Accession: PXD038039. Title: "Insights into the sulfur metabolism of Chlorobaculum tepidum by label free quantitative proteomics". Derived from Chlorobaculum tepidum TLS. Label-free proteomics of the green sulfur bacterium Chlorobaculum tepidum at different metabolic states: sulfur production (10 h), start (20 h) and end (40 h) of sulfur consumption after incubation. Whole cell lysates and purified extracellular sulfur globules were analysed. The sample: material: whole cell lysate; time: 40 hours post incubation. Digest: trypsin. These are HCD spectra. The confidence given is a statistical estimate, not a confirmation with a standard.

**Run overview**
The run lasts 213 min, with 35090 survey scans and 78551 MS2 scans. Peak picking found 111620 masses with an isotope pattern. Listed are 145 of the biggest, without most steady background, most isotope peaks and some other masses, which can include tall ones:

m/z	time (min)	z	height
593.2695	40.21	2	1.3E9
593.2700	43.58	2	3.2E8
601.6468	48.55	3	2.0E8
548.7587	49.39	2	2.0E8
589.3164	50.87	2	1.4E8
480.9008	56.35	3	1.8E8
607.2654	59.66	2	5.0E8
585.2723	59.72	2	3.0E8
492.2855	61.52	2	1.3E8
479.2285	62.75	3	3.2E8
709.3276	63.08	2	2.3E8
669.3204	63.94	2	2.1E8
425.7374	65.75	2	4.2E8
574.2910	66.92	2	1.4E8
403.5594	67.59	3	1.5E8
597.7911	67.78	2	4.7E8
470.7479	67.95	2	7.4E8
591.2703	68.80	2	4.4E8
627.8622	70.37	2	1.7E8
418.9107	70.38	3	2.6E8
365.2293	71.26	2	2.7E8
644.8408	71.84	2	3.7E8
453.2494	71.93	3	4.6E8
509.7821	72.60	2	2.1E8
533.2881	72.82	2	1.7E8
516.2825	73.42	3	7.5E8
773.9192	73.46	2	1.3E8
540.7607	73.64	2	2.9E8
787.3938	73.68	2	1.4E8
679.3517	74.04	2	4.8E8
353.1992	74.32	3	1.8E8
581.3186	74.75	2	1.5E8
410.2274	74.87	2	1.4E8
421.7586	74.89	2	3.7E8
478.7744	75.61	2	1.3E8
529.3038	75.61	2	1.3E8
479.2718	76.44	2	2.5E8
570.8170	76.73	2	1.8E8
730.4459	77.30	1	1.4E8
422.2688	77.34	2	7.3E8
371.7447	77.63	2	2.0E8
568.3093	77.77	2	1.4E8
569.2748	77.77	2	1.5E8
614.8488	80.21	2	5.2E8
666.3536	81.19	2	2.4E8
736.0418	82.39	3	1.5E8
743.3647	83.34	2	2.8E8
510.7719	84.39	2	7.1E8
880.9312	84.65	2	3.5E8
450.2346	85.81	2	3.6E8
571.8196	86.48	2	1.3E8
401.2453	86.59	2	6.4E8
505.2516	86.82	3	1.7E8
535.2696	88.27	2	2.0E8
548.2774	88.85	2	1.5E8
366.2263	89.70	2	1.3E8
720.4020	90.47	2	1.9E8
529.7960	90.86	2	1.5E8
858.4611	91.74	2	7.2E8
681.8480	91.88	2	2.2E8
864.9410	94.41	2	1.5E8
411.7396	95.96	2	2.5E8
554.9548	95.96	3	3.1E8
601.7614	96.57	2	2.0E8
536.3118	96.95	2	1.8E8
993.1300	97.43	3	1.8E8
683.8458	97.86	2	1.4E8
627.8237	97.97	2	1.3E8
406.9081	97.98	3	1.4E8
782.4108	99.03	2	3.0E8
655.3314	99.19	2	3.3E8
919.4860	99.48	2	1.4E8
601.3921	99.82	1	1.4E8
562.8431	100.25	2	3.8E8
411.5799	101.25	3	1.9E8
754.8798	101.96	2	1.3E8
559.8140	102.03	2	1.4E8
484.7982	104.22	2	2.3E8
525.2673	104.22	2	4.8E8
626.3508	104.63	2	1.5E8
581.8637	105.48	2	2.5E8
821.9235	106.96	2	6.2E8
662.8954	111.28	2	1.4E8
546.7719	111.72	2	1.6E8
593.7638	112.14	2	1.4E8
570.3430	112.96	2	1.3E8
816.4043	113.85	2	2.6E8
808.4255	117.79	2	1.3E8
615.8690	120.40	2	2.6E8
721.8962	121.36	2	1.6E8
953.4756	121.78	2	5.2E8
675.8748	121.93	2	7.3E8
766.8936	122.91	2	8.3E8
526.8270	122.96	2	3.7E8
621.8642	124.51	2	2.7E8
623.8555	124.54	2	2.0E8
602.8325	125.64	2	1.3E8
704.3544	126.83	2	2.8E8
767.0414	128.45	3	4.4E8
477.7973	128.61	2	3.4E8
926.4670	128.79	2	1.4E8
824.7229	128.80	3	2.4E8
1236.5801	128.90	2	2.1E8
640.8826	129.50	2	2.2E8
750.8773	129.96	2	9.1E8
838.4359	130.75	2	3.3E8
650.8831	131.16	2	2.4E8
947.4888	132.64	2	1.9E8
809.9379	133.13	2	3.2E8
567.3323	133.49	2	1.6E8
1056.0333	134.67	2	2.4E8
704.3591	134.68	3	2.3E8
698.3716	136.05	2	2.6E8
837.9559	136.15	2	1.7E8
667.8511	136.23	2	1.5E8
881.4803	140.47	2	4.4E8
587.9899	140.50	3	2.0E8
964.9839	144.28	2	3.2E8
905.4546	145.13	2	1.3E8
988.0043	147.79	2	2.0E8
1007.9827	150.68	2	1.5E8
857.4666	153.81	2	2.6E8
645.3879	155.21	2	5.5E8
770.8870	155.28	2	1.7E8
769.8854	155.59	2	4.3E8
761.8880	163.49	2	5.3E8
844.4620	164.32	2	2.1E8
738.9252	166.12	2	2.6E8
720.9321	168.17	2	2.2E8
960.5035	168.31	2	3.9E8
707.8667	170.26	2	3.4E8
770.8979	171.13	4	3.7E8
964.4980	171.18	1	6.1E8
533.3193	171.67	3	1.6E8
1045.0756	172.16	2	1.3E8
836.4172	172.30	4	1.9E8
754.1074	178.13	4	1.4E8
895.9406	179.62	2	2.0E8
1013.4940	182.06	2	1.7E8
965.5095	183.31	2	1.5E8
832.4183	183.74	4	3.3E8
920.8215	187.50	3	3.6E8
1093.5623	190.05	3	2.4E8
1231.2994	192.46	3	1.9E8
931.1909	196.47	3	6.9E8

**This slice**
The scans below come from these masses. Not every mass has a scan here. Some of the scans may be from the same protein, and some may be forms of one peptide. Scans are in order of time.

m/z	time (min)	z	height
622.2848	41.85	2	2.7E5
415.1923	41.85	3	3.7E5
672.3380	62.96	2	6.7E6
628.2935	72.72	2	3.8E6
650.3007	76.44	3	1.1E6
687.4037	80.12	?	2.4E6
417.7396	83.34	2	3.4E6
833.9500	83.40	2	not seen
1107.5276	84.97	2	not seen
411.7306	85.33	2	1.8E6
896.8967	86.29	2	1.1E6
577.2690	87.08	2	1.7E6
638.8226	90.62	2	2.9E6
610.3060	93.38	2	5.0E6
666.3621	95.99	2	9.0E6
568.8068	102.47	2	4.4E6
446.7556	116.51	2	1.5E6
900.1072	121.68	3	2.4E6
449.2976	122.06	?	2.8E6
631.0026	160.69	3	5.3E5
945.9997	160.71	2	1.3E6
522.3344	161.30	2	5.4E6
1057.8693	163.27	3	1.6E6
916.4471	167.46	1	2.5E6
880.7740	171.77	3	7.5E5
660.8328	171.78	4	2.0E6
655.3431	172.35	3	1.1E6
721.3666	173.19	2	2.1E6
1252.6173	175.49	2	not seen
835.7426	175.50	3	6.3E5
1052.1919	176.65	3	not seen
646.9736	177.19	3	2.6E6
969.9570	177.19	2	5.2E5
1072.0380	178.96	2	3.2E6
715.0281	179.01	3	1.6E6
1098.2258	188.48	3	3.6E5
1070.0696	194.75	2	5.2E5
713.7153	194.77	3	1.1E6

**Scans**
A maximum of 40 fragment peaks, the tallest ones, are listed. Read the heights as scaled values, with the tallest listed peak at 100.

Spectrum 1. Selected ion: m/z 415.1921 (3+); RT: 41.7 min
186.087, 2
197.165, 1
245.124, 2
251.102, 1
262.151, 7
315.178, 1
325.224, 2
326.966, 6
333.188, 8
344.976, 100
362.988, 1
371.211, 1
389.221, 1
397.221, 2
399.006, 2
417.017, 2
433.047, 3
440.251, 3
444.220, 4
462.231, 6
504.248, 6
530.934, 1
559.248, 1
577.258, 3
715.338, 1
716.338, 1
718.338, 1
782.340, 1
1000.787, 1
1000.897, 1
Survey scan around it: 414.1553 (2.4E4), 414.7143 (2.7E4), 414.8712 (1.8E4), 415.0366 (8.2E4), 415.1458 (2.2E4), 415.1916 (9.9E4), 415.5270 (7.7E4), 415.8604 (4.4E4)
Top candidate: KLM(ox)DYDEASR
Posterior probability: 99%
Other candidates: none found
Assignments:
- 262.151: y2
- 333.188: y3
- 462.231: y4
- 577.258: y5
- 389.221: b3
- 504.248: b4
- 782.340: b6
- 245.124: y2-17
- 315.178: y3-18
- 444.220: y4-18
- 559.248: y5-18
- 325.224: b3-64
- 371.211: b3-18
- 440.251: b4-64
- 718.338: b6-64

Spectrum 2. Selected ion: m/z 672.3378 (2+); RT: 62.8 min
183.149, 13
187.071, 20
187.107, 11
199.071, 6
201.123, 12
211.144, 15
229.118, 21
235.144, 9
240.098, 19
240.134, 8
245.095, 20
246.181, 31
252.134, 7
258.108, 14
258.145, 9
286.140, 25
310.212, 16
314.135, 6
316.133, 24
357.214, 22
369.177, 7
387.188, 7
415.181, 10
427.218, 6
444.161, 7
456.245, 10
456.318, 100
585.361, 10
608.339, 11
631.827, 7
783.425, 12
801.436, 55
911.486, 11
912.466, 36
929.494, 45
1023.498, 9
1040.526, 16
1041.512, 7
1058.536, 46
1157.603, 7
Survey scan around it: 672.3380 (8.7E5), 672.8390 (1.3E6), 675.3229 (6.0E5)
Top candidate: ADVEQESEPIVK
Posterior probability: 99%
Other candidates: none found
Assignments:
- 246.181: y2
- 456.318: y4
- 585.361: y5
- 801.436: y7
- 929.494: y8
- 1058.536: y9
- 1157.603: y10
- 187.071: b2
- 286.140: b3
- 415.181: b4
- 783.425: y7-18
- 911.486: y8-18
- 912.466: y8-17
- 456.245: y8-18^2
- 1040.526: y9-18
- 1041.512: y9-17
- 258.145: a3
- 387.188: a4
- 183.149: PI-28 internal
- 201.123: VE-28 internal
- 211.144: PI internal
- 229.118: VE internal
- 240.098: EQ-18 internal
- 258.108: EQ internal
- 310.212: PIV internal
- 314.135: SEP internal
- 427.218: SEPI internal

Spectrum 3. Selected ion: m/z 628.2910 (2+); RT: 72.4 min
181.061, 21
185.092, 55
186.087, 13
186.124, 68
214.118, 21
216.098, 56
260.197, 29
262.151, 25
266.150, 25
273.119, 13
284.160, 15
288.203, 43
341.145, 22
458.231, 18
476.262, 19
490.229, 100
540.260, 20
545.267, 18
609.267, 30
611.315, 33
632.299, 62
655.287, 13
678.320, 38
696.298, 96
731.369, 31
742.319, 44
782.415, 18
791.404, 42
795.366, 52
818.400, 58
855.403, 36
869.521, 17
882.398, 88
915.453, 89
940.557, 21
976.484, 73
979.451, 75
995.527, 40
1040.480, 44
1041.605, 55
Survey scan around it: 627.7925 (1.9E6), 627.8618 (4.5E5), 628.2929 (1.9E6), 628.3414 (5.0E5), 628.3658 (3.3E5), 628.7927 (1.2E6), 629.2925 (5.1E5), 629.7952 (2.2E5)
Top candidate: SQGQLSDAFM(ox)R
Posterior probability: 90%
Other candidates: none found
Assignments:
- 540.260: y4
- 655.287: y5
- 742.319: y6
- 855.403: y7
- 1040.480: y9
- 216.098: b2
- 273.119: b3
- 476.262: y4-64
- 678.320: y6-64
- 791.404: y7-64
- 976.484: y9-64
Looks chimeric with: AGFPSVSAM(ox)ESR, charge 2, m/z 627.79; its peaks: y2 262.151, y5 609.267, y6 696.298, y7 795.366, y8 882.398, y9 979.451

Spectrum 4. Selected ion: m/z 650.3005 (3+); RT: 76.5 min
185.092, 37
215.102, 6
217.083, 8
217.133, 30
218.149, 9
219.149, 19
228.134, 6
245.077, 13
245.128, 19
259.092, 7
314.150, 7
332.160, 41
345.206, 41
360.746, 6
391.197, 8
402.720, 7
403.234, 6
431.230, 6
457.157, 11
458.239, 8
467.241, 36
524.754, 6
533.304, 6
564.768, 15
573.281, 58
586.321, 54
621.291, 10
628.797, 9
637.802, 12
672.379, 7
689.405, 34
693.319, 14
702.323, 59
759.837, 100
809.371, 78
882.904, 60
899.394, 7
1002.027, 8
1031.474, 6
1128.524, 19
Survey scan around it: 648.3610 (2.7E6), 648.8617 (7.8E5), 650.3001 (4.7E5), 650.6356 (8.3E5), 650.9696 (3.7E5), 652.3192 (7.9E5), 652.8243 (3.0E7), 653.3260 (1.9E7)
Top candidate: SPFVDEEPDEDGSTIRR
Posterior probability: 99%
Other candidates: none found
Assignments:
- 689.405: y6
- 345.206: y6^2
- 402.720: y7^2
- 467.241: y8^2
- 524.754: y9^2
- 573.281: y10^2
- 637.802: y11^2
- 702.323: y12^2
- 759.837: y13^2
- 809.371: y14^2
- 882.904: y15^2
- 621.291: y16^3
- 185.092: b2
- 332.160: b3
- 431.230: b4
- 672.379: y6-17
- 458.239: y8-18^2
- 1031.474: y9-17
- 1128.524: y10-17
- 564.768: y10-17^2
- 628.797: y11-18^2
- 693.319: y12-18^2
- 314.150: b3-18
- 403.234: a4
- 215.102: VD internal
- 217.083: DE-28 internal
- 217.133: PF-28 internal
- 245.077: DE internal
- 245.128: PF internal
- 259.092: EE internal
- 457.157: PDED internal

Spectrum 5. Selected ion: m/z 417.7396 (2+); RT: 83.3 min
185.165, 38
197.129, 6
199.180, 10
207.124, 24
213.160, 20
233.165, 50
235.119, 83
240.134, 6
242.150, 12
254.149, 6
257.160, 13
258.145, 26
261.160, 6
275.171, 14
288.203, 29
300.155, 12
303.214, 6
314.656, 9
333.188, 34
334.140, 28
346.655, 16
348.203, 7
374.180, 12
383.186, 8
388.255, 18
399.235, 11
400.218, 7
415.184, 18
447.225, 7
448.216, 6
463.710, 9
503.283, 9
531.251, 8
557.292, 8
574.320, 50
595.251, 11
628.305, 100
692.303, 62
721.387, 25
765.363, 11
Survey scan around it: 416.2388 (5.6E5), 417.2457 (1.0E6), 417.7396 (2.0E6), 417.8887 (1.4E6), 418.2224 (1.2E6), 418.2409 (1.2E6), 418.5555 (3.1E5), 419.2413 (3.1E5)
Top candidate: LFADLQK
Posterior probability: 99%
Other candidates: none found
Assignments:
- 275.171: y2
- 388.255: y3
- 503.283: y4
- 574.320: y5
- 721.387: y6
- 261.160: b2
- 447.225: b4
- 257.160: y2-18
- 258.145: y2-17
- 557.292: y5-17
- 233.165: a2
- 300.155: ADL internal
- 334.140: FAD internal
Looks chimeric with: VLIPHPM(ox)DTGR, charge 3, m/z 417.89; its peaks: b2 213.160, y3 333.188, y4 448.216, y5 595.251, y6 692.303

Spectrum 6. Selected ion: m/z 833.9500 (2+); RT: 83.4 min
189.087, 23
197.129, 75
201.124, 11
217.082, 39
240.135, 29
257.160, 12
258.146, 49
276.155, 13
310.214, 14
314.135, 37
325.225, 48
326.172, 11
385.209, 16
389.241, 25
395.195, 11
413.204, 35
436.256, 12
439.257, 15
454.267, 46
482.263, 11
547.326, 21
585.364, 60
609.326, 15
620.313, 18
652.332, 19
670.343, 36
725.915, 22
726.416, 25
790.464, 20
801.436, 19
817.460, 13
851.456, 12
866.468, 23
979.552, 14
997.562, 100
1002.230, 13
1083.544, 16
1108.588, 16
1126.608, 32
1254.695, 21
Top candidate: SEPVKEPVSEPVIEK
Posterior probability: 99%
Other candidates: none found
Assignments:
- 276.155: y2
- 389.241: y3
- 585.364: y5
- 801.436: y7
- 997.562: y9
- 1126.608: y10
- 1254.695: y11
- 725.915: y13^2
- 217.082: b2
- 314.135: b3
- 413.204: b4
- 670.343: b6
- 866.468: b8
- 258.146: y2-18
- 979.552: y9-18
- 1108.588: y10-18
- 395.195: b4-18
- 652.332: b6-18
- 189.087: a2
- 385.209: a4
- 197.129: PV internal
- 310.214: PVI internal
- 325.225: PVK internal
- 326.172: EPV internal
- 439.257: EPVI internal
- 454.267: EPVK internal
- 609.326: PVSEPV internal
- 726.416: y13^2 13C

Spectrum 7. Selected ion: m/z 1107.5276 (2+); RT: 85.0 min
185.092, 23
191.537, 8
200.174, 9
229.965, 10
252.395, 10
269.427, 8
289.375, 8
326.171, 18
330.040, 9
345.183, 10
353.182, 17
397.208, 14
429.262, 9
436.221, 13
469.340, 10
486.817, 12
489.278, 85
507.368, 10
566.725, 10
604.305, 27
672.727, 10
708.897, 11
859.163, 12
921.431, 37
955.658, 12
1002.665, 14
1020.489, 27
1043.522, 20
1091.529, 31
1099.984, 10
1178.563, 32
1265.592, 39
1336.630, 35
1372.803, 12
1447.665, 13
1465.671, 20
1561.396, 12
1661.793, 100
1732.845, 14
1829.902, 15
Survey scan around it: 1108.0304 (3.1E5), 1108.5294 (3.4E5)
Top candidate: EAPSPAPVEASSAVSTEN(deam)GSGIR
Posterior probability: 99%
Other candidates: none found
Assignments:
- 489.278: y5
- 604.305: y6
- 921.431: y9
- 1020.489: y10
- 1091.529: y11
- 1178.563: y12
- 1265.592: y13
- 1336.630: y14
- 1465.671: y15
- 1661.793: y17
- 1732.845: y18
- 1829.902: y19
- 1447.665: y15-18
- 185.092: PS internal
- 326.171: PVE internal
- 353.182: APSP internal
- 397.208: APVE internal

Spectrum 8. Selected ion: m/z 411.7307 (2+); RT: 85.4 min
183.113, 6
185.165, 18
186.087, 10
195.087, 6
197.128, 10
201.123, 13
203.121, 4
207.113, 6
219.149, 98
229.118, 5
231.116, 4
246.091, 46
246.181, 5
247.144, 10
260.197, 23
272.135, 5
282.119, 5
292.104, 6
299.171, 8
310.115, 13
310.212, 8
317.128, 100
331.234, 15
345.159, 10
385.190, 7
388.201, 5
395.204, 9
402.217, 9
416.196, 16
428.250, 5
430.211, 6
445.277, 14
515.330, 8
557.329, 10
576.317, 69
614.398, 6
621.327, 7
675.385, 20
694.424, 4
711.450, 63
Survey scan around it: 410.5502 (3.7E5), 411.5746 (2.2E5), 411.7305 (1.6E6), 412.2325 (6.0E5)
Top candidate: FVMNAIK
Posterior probability: 99%
Other candidates: none found
Assignments:
- 260.197: y2
- 331.234: y3
- 445.277: y4
- 576.317: y5
- 675.385: y6
- 247.144: b2
- 428.250: y4-17
- 219.149: a2
- 299.171: NAI internal
- 317.128: MNA internal
- 345.159: VMN internal
- 416.196: VMNA internal
- 430.211: MNAI internal

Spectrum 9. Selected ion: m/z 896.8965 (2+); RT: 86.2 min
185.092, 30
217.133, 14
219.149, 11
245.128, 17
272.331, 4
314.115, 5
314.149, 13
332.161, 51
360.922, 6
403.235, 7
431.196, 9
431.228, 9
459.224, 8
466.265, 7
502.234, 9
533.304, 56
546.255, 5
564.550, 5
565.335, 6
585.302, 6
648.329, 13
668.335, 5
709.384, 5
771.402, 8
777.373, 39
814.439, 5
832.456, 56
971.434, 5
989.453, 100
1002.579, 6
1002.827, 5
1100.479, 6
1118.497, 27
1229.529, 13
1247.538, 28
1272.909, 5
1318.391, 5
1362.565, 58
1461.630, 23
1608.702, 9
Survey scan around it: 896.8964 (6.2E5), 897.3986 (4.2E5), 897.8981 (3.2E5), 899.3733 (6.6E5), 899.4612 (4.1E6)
Relative to scan 4, this peptide measures about 156.10 Da lighter. The peaks in common include scan 4's b2, b3 and b4. Moved by the same mass: that scan's y6 to 533.304 (y5 here).
Top candidate: SPFVDEEPDEDGSTIR
Posterior probability: 99%
Other candidates: none found
Assignments:
- 533.304: y5
- 648.329: y6
- 777.373: y7
- 989.453: y9
- 1118.497: y10
- 1247.538: y11
- 1362.565: y12
- 1461.630: y13
- 1608.702: y14
- 185.092: b2
- 332.161: b3
- 431.228: b4
- 546.255: b5
- 971.434: y9-18
- 1100.479: y10-18
- 1229.529: y11-18
- 314.149: b3-18
- 403.235: a4
- 217.133: PF-28 internal
- 245.128: PF internal
- 459.224: PFVD internal

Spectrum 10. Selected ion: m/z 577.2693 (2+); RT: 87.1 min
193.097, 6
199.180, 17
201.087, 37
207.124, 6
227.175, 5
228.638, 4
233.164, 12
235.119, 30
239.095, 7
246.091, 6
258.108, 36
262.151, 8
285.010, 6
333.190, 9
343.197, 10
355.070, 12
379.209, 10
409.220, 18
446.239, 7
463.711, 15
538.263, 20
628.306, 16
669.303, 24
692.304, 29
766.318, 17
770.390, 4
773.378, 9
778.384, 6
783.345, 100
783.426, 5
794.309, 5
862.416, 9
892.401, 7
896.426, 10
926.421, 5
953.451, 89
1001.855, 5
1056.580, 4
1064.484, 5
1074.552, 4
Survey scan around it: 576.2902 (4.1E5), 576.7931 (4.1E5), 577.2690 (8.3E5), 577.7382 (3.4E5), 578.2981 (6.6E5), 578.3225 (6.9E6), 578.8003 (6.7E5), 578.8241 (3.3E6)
Top candidate: AEGINMEFSR
Posterior probability: 99%
Other candidates: none found
Assignments:
- 262.151: y2
- 409.220: y3
- 538.263: y4
- 669.303: y5
- 783.345: y6
- 896.426: y7
- 953.451: y8
- 201.087: b2
- 258.108: b3
- 766.318: y6-17
- 1064.484: y9-18
- 246.091: NM internal

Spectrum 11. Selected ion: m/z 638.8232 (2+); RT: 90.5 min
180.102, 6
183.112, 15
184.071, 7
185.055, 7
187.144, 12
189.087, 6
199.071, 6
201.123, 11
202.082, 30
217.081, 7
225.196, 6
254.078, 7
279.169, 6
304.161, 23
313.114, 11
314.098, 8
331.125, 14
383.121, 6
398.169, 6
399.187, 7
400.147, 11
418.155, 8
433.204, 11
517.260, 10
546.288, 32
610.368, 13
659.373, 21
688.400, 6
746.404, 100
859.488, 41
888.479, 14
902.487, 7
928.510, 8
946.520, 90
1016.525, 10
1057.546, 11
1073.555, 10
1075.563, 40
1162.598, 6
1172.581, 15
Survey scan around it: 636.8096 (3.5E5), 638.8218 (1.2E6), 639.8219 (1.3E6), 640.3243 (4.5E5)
Top candidate: NSESLSIIEER
Posterior probability: 99%
Other candidates: none found
Assignments:
- 304.161: y2
- 433.204: y3
- 546.288: y4
- 659.373: y5
- 746.404: y6
- 859.488: y7
- 946.520: y8
- 1075.563: y9
- 1162.598: y10
- 202.082: b2
- 331.125: b3
- 418.155: b4
- 928.510: y8-18
- 1057.546: y9-18
- 184.071: b2-18
- 185.055: b2-17
- 313.114: b3-18
- 314.098: b3-17
- 400.147: b4-18
- 183.112: SL-18 internal
- 189.087: SE-28 internal
- 199.071: SE-18 internal
- 201.123: SL internal
- 217.081: SE internal

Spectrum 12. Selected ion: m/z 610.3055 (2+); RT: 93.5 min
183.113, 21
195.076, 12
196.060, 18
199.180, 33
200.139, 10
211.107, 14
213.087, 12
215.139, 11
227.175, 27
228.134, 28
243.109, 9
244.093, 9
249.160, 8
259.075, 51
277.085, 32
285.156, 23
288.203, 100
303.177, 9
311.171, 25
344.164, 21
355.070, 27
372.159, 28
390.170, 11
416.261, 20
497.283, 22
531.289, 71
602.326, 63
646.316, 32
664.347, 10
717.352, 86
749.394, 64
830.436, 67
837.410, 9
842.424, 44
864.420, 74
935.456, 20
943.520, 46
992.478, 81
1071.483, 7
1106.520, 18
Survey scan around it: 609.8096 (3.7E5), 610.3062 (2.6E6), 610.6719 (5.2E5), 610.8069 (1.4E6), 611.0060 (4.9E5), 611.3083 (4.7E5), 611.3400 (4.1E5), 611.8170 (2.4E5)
Top candidate: LNGADFAGADLR
Posterior probability: 99%
Other candidates: none found
Assignments:
- 288.203: y2
- 531.289: y5
- 602.326: y6
- 749.394: y7
- 864.420: y8
- 935.456: y9
- 992.478: y10
- 1106.520: y11
- 228.134: b2
- 285.156: b3
- 211.107: b2-17
- 200.139: a2
- 243.109: NGA internal
- 244.093: GAD internal

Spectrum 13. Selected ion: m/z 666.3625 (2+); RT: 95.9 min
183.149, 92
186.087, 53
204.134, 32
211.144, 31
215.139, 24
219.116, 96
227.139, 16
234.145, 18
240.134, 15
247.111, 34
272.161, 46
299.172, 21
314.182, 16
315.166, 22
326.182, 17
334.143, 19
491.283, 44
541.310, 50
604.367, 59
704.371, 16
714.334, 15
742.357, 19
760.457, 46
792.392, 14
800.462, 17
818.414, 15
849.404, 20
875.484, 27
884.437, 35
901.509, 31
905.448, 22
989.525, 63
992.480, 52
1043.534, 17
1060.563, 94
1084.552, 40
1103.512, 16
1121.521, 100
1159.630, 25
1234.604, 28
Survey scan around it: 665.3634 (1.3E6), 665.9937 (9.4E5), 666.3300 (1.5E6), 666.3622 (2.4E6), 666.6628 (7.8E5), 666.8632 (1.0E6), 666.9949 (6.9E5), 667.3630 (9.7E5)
Top candidate: TAVANDGVLGSLSK
Posterior probability: 99%
Other candidates: none found
Assignments:
- 234.145: y2
- 491.283: y5
- 604.367: y6
- 760.457: y8
- 875.484: y9
- 989.525: y10
- 1060.563: y11
- 1159.630: y12
- 272.161: b3
- 1043.534: y11-17
Looks chimeric with: M(ox)VSLGIDTYSTK, charge 2, m/z 665.83; its peaks: b2 247.111, b3 334.143, y6 714.334, y8 884.437, y10 1084.552

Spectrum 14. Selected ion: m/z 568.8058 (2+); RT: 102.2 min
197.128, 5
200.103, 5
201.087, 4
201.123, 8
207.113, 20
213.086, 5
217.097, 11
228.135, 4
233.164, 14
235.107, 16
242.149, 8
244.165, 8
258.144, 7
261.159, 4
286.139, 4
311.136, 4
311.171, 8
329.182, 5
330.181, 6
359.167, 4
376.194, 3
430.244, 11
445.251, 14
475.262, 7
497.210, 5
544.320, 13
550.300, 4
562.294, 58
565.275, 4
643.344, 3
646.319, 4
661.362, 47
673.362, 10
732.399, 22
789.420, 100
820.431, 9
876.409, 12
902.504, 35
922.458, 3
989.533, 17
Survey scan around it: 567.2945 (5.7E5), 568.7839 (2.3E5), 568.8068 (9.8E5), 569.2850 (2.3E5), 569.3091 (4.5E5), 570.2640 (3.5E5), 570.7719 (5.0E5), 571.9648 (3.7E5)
Top candidate: FSLGAVSVNSR
Posterior probability: 99%
Other candidates: none found
Assignments:
- 376.194: y3
- 475.262: y4
- 562.294: y5
- 661.362: y6
- 732.399: y7
- 789.420: y8
- 902.504: y9
- 989.533: y10
- 235.107: b2
- 359.167: y3-17
- 217.097: b2-18
- 330.181: b3-18
- 207.113: a2
- 201.123: SL internal
- 228.135: GAV internal
- 242.149: LGA internal
- 258.144: SLG internal
- 329.182: SLGA internal

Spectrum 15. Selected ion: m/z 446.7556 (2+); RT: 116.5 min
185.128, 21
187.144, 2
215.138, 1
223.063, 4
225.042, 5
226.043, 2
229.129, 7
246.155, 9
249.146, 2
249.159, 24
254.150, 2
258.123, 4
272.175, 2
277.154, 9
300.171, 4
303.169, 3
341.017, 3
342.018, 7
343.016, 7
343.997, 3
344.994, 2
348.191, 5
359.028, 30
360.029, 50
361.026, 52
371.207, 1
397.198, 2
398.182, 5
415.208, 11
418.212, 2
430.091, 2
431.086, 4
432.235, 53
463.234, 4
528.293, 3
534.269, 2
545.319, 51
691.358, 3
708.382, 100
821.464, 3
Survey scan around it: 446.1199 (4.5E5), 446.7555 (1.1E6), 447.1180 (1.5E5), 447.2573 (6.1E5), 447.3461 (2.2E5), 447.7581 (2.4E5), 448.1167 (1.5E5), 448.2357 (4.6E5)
Top candidate: ALYLWAR
Posterior probability: 99%
Other candidates: none found
Assignments:
- 246.155: y2
- 432.235: y3
- 545.319: y4
- 708.382: y5
- 821.464: y6
- 185.128: b2
- 348.191: b3
- 229.129: y2-17
- 415.208: y3-17
- 528.293: y4-17
- 691.358: y5-17
- 249.159: LY-28 internal
- 258.123: WA internal
- 272.175: LW-28 internal
- 277.154: LY internal
- 300.171: LW internal
- 371.207: LWA internal
- 463.234: YLW internal
- 534.269: YLWA internal

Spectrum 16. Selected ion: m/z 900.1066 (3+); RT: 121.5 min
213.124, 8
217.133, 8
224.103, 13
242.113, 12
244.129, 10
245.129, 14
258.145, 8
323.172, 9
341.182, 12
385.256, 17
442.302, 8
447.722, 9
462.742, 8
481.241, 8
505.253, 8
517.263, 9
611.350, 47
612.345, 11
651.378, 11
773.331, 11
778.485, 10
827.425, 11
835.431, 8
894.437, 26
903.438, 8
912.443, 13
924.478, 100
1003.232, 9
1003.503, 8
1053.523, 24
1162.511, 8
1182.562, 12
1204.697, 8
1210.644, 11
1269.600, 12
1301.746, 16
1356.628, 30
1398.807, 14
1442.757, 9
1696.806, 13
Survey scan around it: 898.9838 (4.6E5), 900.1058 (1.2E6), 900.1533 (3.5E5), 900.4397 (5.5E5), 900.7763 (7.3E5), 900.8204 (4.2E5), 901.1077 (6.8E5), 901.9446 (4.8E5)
Top candidate: SAVTSALSGEVPGSVSSEEPSEPEPLR
Posterior probability: 90%
Other candidates: none found
Assignments:
- 385.256: y3
- 611.350: y5
- 827.425: y7
- 924.478: y8
- 462.742: y8^2
- 1053.523: y9
- 1182.562: y10
- 1269.600: y11
- 1356.628: y12
- 1696.806: y16
- 258.145: b3
- 517.263: b6
- 903.438: b10
- 341.182: b4-18
- 894.437: parent-17^3
- 224.103: PGS-18 internal
- 242.113: PGS internal
- 244.129: GSV internal

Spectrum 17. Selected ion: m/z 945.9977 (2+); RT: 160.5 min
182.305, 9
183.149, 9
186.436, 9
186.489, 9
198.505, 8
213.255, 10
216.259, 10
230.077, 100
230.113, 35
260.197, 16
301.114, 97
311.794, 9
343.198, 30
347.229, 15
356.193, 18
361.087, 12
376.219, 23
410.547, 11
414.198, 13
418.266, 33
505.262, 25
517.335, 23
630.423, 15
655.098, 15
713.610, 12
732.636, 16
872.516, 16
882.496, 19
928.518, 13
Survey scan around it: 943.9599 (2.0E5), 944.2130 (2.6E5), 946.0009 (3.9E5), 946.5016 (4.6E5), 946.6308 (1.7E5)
Top candidate: DNALYNSQLNQLVASLK
Posterior probability: 99%
Other candidates: none found
Assignments:
- 260.197: y2
- 347.229: y3
- 418.266: y4
- 517.335: y5
- 630.423: y6
- 872.516: y8
- 230.077: b2
- 301.114: b3
- 414.198: b4
- 356.193: QLN internal

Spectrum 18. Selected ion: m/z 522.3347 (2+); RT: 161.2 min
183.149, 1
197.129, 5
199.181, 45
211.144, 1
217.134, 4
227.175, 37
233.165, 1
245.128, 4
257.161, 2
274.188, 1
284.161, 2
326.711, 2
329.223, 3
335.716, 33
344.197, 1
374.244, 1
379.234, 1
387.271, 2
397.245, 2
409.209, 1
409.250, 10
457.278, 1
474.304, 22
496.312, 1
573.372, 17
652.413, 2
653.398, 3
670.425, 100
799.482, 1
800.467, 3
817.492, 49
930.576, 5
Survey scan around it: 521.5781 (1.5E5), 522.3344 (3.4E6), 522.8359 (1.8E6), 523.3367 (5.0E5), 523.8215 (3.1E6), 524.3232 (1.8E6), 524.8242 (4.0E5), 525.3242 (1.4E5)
Top candidate: LLFPVSLVR
Posterior probability: 99%
Other candidates: none found
Assignments:
- 274.188: y2
- 387.271: y3
- 474.304: y4
- 573.372: y5
- 670.425: y6
- 335.716: y6^2
- 817.492: y7
- 409.250: y7^2
- 930.576: y8
- 227.175: b2
- 374.244: b3
- 257.161: y2-17
- 457.278: y4-17
- 652.413: y6-18
- 653.398: y6-17
- 326.711: y6-18^2
- 799.482: y7-18
- 800.467: y7-17
- 199.181: a2
- 197.129: PV internal
- 217.134: FP-28 internal
- 245.128: FP internal
- 284.161: PVS internal
- 344.197: FPV internal
- 397.245: PVSL internal
- 496.312: PVSLV internal

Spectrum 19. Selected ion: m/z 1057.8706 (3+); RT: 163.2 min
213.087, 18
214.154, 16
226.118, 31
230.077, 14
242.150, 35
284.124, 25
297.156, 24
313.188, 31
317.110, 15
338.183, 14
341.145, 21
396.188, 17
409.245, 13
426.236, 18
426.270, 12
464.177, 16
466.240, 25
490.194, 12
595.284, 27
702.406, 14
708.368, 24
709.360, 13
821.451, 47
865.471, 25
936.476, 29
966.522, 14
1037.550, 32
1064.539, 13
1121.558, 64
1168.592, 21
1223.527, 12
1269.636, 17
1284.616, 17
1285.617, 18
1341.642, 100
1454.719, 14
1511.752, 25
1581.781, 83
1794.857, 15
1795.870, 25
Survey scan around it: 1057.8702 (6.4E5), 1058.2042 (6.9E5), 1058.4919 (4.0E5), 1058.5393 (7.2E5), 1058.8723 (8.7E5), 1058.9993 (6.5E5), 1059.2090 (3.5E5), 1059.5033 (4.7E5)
Top candidate: QIALQLDTPQAPTPDAGIGYGQDLLEQYR
Posterior probability: 99%
Other candidates: none found
Assignments:
- 338.183: y2
- 466.240: y3
- 595.284: y4
- 708.368: y5
- 821.451: y6
- 936.476: y7
- 1064.539: y8
- 1121.558: y9
- 1284.616: y10
- 1341.642: y11
- 1454.719: y12
- 1511.752: y13
- 1794.857: y16
- 242.150: b2
- 313.188: b3
- 426.270: b4
- 409.245: b4-17
- 865.471: b8-18
- 214.154: a2
- 213.087: PD internal
- 226.118: PQ internal
- 284.124: PDA internal
- 297.156: PQA internal
- 341.145: PDAG internal
- 1285.617: y10 13C
- 1795.870: y16 13C
Looks chimeric with: FSNDAPSQTMATYVEDVLK, charge 2, m/z 1058.50; its peaks: b4 464.177, y6 702.406, y9 1037.550, y10 1168.592, y11 1269.636, y14 1581.781

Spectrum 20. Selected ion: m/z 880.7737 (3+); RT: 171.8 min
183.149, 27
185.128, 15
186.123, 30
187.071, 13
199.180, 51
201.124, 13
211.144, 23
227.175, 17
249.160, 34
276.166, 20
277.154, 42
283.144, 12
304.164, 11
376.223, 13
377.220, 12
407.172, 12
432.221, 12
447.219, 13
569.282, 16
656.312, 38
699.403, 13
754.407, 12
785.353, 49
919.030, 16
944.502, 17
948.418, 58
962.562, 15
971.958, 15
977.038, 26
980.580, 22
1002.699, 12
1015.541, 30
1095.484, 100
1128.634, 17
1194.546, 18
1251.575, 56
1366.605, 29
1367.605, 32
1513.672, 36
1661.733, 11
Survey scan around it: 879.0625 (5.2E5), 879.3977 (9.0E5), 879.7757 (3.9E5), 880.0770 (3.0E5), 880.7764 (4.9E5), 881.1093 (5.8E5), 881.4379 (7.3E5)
Top candidate: LIGKGETPIAFFDGVFYESHQER
Posterior probability: 99%
Other candidates: none found
Assignments:
- 304.164: y2
- 432.221: y3
- 569.282: y4
- 656.312: y5
- 785.353: y6
- 948.418: y7
- 1095.484: y8
- 1194.546: y9
- 1251.575: y10
- 1366.605: y11
- 1513.672: y12
- 227.175: b2
- 699.403: b7
- 980.580: b10
- 962.562: b10-18
- 199.180: a2
- 183.149: PI-28 internal
- 185.128: IA internal
- 186.123: GK internal
- 187.071: GE internal
- 211.144: PI internal
- 1367.605: y11 13C

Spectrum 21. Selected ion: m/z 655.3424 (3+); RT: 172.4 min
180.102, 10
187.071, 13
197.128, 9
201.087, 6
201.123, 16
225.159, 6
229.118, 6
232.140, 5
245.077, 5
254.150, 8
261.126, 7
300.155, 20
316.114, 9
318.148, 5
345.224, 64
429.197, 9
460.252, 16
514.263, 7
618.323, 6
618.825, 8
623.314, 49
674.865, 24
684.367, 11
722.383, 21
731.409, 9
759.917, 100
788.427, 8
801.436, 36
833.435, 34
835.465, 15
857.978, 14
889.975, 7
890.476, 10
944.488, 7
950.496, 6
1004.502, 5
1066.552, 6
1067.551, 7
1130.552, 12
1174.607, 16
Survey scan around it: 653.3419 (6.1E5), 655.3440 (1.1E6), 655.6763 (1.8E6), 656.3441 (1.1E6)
Top candidate: IAEQIKNM(ox)VGDAPFKMR
Posterior probability: 35%
Other candidates: none found
Assignments:
- 944.488: b8
Looks chimeric with: ADLM(ox)GIIREDLVYDLGR, charge 3, m/z 655.68; its peaks: b2 187.071, y2 232.140, b3 300.155, y3 345.224, y4 460.252, y5 623.314, y6 722.383, y7 835.465, y8 950.496, b10 1130.552

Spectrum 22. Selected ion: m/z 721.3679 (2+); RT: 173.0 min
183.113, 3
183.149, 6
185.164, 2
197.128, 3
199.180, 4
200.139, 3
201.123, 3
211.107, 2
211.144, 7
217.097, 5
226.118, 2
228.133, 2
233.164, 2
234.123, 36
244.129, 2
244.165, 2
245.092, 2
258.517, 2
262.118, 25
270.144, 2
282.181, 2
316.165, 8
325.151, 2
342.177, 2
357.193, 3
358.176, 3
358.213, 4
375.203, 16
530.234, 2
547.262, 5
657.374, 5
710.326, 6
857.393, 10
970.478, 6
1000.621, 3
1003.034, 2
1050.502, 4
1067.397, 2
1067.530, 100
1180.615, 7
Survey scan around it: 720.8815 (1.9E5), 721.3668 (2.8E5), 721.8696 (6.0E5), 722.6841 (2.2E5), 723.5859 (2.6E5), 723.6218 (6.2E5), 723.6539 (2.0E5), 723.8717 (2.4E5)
Top candidate: NFIPLFYGWER
Posterior probability: 99%
Other candidates: none found
Assignments:
- 547.262: y4
- 710.326: y5
- 857.393: y6
- 970.478: y7
- 1067.530: y8
- 1180.615: y9
- 262.118: b2
- 375.203: b3
- 530.234: y4-17
- 1050.502: y8-17
- 245.092: b2-17
- 357.193: b3-18
- 358.176: b3-17
- 234.123: a2
- 183.149: IP-28 internal
- 211.144: IP internal
- 358.213: FIP internal

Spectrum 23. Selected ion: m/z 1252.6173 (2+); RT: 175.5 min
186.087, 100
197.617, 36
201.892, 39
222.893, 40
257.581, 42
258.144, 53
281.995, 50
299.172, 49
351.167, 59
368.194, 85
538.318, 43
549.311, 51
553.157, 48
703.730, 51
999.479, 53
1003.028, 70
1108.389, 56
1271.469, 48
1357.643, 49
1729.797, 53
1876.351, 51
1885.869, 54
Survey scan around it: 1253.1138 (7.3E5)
Top candidate: ANISLYISGQTELDDVSEFFQK
Posterior probability: 60%
Other candidates: none found
Assignments:
- 999.479: y8
- 1729.797: y15
- 186.087: b2
- 299.172: b3
- 258.144: y2-17
- 368.194: b4-18

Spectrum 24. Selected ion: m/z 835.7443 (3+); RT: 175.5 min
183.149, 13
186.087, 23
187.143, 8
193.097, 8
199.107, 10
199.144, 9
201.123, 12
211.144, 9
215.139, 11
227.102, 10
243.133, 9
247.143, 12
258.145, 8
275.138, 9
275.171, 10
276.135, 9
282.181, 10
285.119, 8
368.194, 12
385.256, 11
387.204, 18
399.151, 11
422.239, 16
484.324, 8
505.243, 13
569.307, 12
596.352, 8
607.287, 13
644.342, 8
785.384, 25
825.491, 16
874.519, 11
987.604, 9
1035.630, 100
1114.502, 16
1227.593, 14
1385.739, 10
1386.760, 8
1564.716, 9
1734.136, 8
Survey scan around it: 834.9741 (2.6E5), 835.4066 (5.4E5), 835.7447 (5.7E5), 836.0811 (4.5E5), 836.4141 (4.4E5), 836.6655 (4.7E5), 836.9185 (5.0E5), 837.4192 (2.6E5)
Top candidate: ANISLYISGQTELDDVSEFFQK as its M+1 isotope
Posterior probability: 90%
Other candidates: none found
Assignments:
- 275.171: y2
- 422.239: y3
- 569.307: y4
- 785.384: y6
- 1114.502: y9
- 1227.593: y10
- 186.087: b2
- 258.145: y2-17
- 368.194: b4-18
- 644.342: b6-18

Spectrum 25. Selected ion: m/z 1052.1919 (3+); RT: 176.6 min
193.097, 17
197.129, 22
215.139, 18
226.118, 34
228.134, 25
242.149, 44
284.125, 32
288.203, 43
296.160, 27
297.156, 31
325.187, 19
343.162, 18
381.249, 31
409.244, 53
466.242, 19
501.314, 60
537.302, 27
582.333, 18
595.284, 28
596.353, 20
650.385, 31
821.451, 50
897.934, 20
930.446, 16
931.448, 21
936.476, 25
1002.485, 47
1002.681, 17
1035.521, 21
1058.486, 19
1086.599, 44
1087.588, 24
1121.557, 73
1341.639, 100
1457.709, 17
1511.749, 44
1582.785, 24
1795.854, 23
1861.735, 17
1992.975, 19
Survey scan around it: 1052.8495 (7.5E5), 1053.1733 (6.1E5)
Against scan 19, this peptide measures about 17.04 Da lighter. The peaks in common include that scan's y3, y4, y6, y7, y9, y11 and y13. Shifted by that mass: that scan's b3 to 296.160, b4 to 409.244.
Top candidate: (pyro)-QIALQLDTPQAPTPDAGIGYGQDLLEQYR
Posterior probability: 99%
Other candidates: none found
Assignments:
- 466.242: y3
- 595.284: y4
- 821.451: y6
- 936.476: y7
- 1121.557: y9
- 1341.639: y11
- 1511.749: y13
- 1582.785: y14
- 897.934: y16^2
- 1992.975: y18
- 296.160: b3
- 409.244: b4
- 537.302: b5
- 650.385: b6
- 197.129: a2
- 381.249: a4
- 226.118: PQ internal
- 228.134: GIG internal
- 242.149: LQ internal
- 284.125: PDA internal
- 297.156: PQA internal

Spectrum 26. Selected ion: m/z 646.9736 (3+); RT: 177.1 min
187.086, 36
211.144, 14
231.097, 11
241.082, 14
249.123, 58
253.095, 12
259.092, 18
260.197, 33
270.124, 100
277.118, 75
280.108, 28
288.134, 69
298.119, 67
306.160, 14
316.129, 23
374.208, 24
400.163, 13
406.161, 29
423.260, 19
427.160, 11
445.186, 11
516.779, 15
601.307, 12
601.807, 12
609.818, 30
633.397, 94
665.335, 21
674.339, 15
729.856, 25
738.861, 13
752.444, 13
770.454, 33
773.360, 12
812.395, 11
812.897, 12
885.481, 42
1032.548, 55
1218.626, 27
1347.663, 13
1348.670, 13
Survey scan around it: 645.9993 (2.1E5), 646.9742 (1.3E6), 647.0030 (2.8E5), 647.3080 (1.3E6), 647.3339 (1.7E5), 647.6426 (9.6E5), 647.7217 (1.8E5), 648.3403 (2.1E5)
Top candidate: EWFEEWFDHPLYLK
Posterior probability: 99%
Other candidates: none found
Assignments:
- 260.197: y2
- 423.260: y3
- 633.397: y5
- 770.454: y6
- 885.481: y7
- 1032.548: y8
- 516.779: y8^2
- 1218.626: y9
- 609.818: y9^2
- 1347.663: y10
- 674.339: y10^2
- 738.861: y11^2
- 812.395: y12^2
- 316.129: b2
- 601.307: y9-17^2
- 665.335: y10-18^2
- 729.856: y11-18^2
- 298.119: b2-18
- 445.186: b3-18
- 288.134: a2
- 211.144: PL internal
- 231.097: EE-28 internal
- 241.082: EE-18 internal
- 249.123: FE-28 internal
- 253.095: DH internal
- 259.092: EE internal
- 277.118: FE internal
- 374.208: PLY internal
- 400.163: FDH internal
- 406.161: FEE internal
- 601.807: y9-17^2 13C
- 812.897: y12^2 13C
- 1348.670: y10 13C

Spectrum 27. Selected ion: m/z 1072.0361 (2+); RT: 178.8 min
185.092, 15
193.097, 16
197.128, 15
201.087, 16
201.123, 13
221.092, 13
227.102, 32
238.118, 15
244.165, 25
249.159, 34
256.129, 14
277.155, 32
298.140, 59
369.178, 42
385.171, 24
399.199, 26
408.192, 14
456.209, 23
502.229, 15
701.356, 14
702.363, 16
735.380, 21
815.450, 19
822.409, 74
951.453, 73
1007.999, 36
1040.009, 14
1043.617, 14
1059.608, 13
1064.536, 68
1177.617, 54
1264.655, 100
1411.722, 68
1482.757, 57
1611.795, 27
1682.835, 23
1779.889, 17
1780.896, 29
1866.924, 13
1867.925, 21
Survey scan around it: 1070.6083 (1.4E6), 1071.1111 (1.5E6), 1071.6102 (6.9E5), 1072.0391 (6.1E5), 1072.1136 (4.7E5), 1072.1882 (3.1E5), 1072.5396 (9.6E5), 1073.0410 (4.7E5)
Top candidate: IYSPAEAFSLLESGGFAVER
Posterior probability: 99%
Other candidates: none found
Assignments:
- 735.380: y7
- 822.409: y8
- 951.453: y9
- 1064.536: y10
- 1177.617: y11
- 1264.655: y12
- 1411.722: y13
- 1482.757: y14
- 1611.795: y15
- 1682.835: y16
- 1779.889: y17
- 1866.924: y18
- 277.155: b2
- 249.159: a2
- 185.092: SP internal
- 201.087: AE internal
- 201.123: SL internal
- 238.118: SPA-18 internal
- 256.129: SPA internal
- 298.140: PAE internal
- 369.178: PAEA internal
- 385.171: SPAE internal
- 1780.896: y17 13C
- 1867.925: y18 13C

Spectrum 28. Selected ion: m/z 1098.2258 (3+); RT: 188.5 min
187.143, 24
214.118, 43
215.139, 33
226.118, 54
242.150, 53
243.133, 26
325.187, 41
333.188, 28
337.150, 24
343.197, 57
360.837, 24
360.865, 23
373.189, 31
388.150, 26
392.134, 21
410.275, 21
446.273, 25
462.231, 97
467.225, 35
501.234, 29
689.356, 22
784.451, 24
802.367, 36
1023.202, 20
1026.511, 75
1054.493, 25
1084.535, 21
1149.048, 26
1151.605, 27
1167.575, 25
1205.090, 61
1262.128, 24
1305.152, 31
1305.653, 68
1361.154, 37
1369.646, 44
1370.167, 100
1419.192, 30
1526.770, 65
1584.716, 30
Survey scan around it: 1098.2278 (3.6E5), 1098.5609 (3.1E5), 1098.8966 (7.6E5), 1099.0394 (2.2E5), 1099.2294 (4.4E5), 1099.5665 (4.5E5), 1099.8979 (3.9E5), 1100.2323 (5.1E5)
Top candidate: LQTLVESIIEDYLGINYRQEIPQDTADR
Posterior probability: 90%
Other candidates: none found
Assignments:
- 462.231: y4
- 802.367: y7
- 1026.511: y17^2
- 1205.090: y20^2
- 1305.152: y22^2
- 1419.192: y24^2
- 242.150: b2
- 343.197: b3
- 1361.154: y23-17^2
- 325.187: b3-18
- 1305.653: y22^2 13C

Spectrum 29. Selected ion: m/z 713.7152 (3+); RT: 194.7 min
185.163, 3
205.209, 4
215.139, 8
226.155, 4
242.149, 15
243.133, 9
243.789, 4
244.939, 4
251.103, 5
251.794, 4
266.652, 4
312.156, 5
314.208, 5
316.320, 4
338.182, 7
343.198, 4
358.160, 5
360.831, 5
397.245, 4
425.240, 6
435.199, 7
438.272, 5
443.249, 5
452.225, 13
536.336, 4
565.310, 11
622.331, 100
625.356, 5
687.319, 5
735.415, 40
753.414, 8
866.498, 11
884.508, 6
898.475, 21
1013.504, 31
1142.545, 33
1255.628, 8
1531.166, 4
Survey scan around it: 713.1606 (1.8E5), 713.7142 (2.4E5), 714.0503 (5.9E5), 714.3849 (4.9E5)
Top candidate: LQTLVESIIEDYLGINYR
Posterior probability: 99%
Other candidates: none found
Assignments:
- 338.182: y2
- 452.225: y3
- 565.310: y4
- 622.331: y5
- 735.415: y6
- 898.475: y7
- 1013.504: y8
- 1142.545: y9
- 1255.628: y10
- 242.149: b2
- 343.198: b3
- 884.508: b8
- 435.199: y3-17
- 438.272: b4-18
- 753.414: b7-18
- 866.498: b8-18
- 215.139: TL internal
- 243.133: IE internal
- 314.208: TLV internal
- 358.160: IED internal
- 443.249: TLVE internal

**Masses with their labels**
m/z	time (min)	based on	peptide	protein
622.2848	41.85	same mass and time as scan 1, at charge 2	KLM(ox)DYDEASR	Uncharacterized protein (Q8KB51)
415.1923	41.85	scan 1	KLM(ox)DYDEASR	Uncharacterized protein (Q8KB51)
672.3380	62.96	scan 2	ADVEQESEPIVK	Uncharacterized protein (Q8KB51)
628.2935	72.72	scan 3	SQGQLSDAFM(ox)R	Pentapeptide repeat family protein (Q8KDK2)
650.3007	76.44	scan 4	SPFVDEEPDEDGSTIRR	Uncharacterized protein (Q8KB51)
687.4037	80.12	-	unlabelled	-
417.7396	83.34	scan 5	LFADLQK	Pentapeptide repeat family protein (Q8KDK2)
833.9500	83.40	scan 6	SEPVKEPVSEPVIEK	Uncharacterized protein (Q8KB51)
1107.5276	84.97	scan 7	EAPSPAPVEASSAVSTEN(deam)GSGIR	Uncharacterized protein (Q8KB51)
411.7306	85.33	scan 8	FVMNAIK	Uncharacterized protein (Q8KB51)
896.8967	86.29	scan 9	SPFVDEEPDEDGSTIR	Uncharacterized protein (Q8KB51)
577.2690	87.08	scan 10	AEGINMEFSR	Methyltransferase, putative (Q8KDK7)
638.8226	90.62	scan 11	NSESLSIIEER	Methyltransferase, putative (Q8KDK7)
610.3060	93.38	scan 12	LNGADFAGADLR	Pentapeptide repeat family protein (Q8KDK2)
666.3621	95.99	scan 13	TAVANDGVLGSLSK	Uncharacterized protein (Q8KB51)
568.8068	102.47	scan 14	FSLGAVSVNSR	Uncharacterized protein (Q8KB51)
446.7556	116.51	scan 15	ALYLWAR	Uncharacterized protein (Q8KB51)
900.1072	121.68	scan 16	SAVTSALSGEVPGSVSSEEPSEPEPLR	Uncharacterized protein (Q8KB51)
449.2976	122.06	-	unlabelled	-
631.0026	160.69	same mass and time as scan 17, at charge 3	DNALYNSQLNQLVASLK	Pentapeptide repeat family protein (Q8KDK2)
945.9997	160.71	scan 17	DNALYNSQLNQLVASLK	Pentapeptide repeat family protein (Q8KDK2)
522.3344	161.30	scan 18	LLFPVSLVR	Pentapeptide repeat family protein (Q8KDK2)
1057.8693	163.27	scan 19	QIALQLDTPQAPTPDAGIGYGQDLLEQYR	Uncharacterized protein (Q8KB51)
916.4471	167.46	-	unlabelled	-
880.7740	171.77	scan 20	LIGKGETPIAFFDGVFYESHQER	Uncharacterized protein (Q8KB51)
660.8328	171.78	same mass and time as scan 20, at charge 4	LIGKGETPIAFFDGVFYESHQER	Uncharacterized protein (Q8KB51)
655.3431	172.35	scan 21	IAEQIKNM(ox)VGDAPFKMR (only a guess)	Uncharacterized protein (Q8KB51), if the peptide is right
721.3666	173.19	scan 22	NFIPLFYGWER	Pentapeptide repeat family protein (Q8KDK2)
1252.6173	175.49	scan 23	ANISLYISGQTELDDVSEFFQK (uncertain)	Uncharacterized protein (Q8KB51), if the peptide is right
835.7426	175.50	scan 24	ANISLYISGQTELDDVSEFFQK as its M+1 isotope	Uncharacterized protein (Q8KB51)
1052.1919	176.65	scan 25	(pyro)-QIALQLDTPQAPTPDAGIGYGQDLLEQYR	Uncharacterized protein (Q8KB51)
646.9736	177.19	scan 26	EWFEEWFDHPLYLK	Methyltransferase, putative (Q8KDK7)
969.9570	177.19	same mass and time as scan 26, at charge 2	EWFEEWFDHPLYLK	Methyltransferase, putative (Q8KDK7)
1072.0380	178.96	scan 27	IYSPAEAFSLLESGGFAVER	Methyltransferase, putative (Q8KDK7)
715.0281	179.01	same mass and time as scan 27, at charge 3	IYSPAEAFSLLESGGFAVER	Methyltransferase, putative (Q8KDK7)
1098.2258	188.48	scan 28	LQTLVESIIEDYLGINYRQEIPQDTADR	Uncharacterized protein (Q8KB51)
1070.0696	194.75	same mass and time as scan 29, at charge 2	LQTLVESIIEDYLGINYR	Uncharacterized protein (Q8KB51)
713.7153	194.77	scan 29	LQTLVESIIEDYLGINYR	Uncharacterized protein (Q8KB51)

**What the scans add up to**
- Scans 1, 2, 4, 6, 7, 8, 9, 13, 14, 15, 16, 19, 20, 24, 25, 28 and 29: 16 peptides of Uncharacterized protein (CT1940, Q8KB51). These scans cover residues 2-23, 25-47, 63-69, 79-89, 128-155, 168-196, 300-320, 356-372, 450-472, 493-529, 537-548 and 646-660 of its 680 residues. Scans 21 and 23 may belong here too.
- Scans 3, 5, 12, 17, 18 and 22: 6 peptides of Pentapeptide repeat family protein (CT1045, Q8KDK2). These scans cover residues 89-100, 359-369, 409-415, 479-487 and 512-539 of its 549 residues.
- Scans 10, 11, 26 and 27: 4 peptides of Methyltransferase, putative (CT1040, Q8KDK7). These scans cover residues 15-28, 101-110, 179-189 and 218-237 of its 266 residues.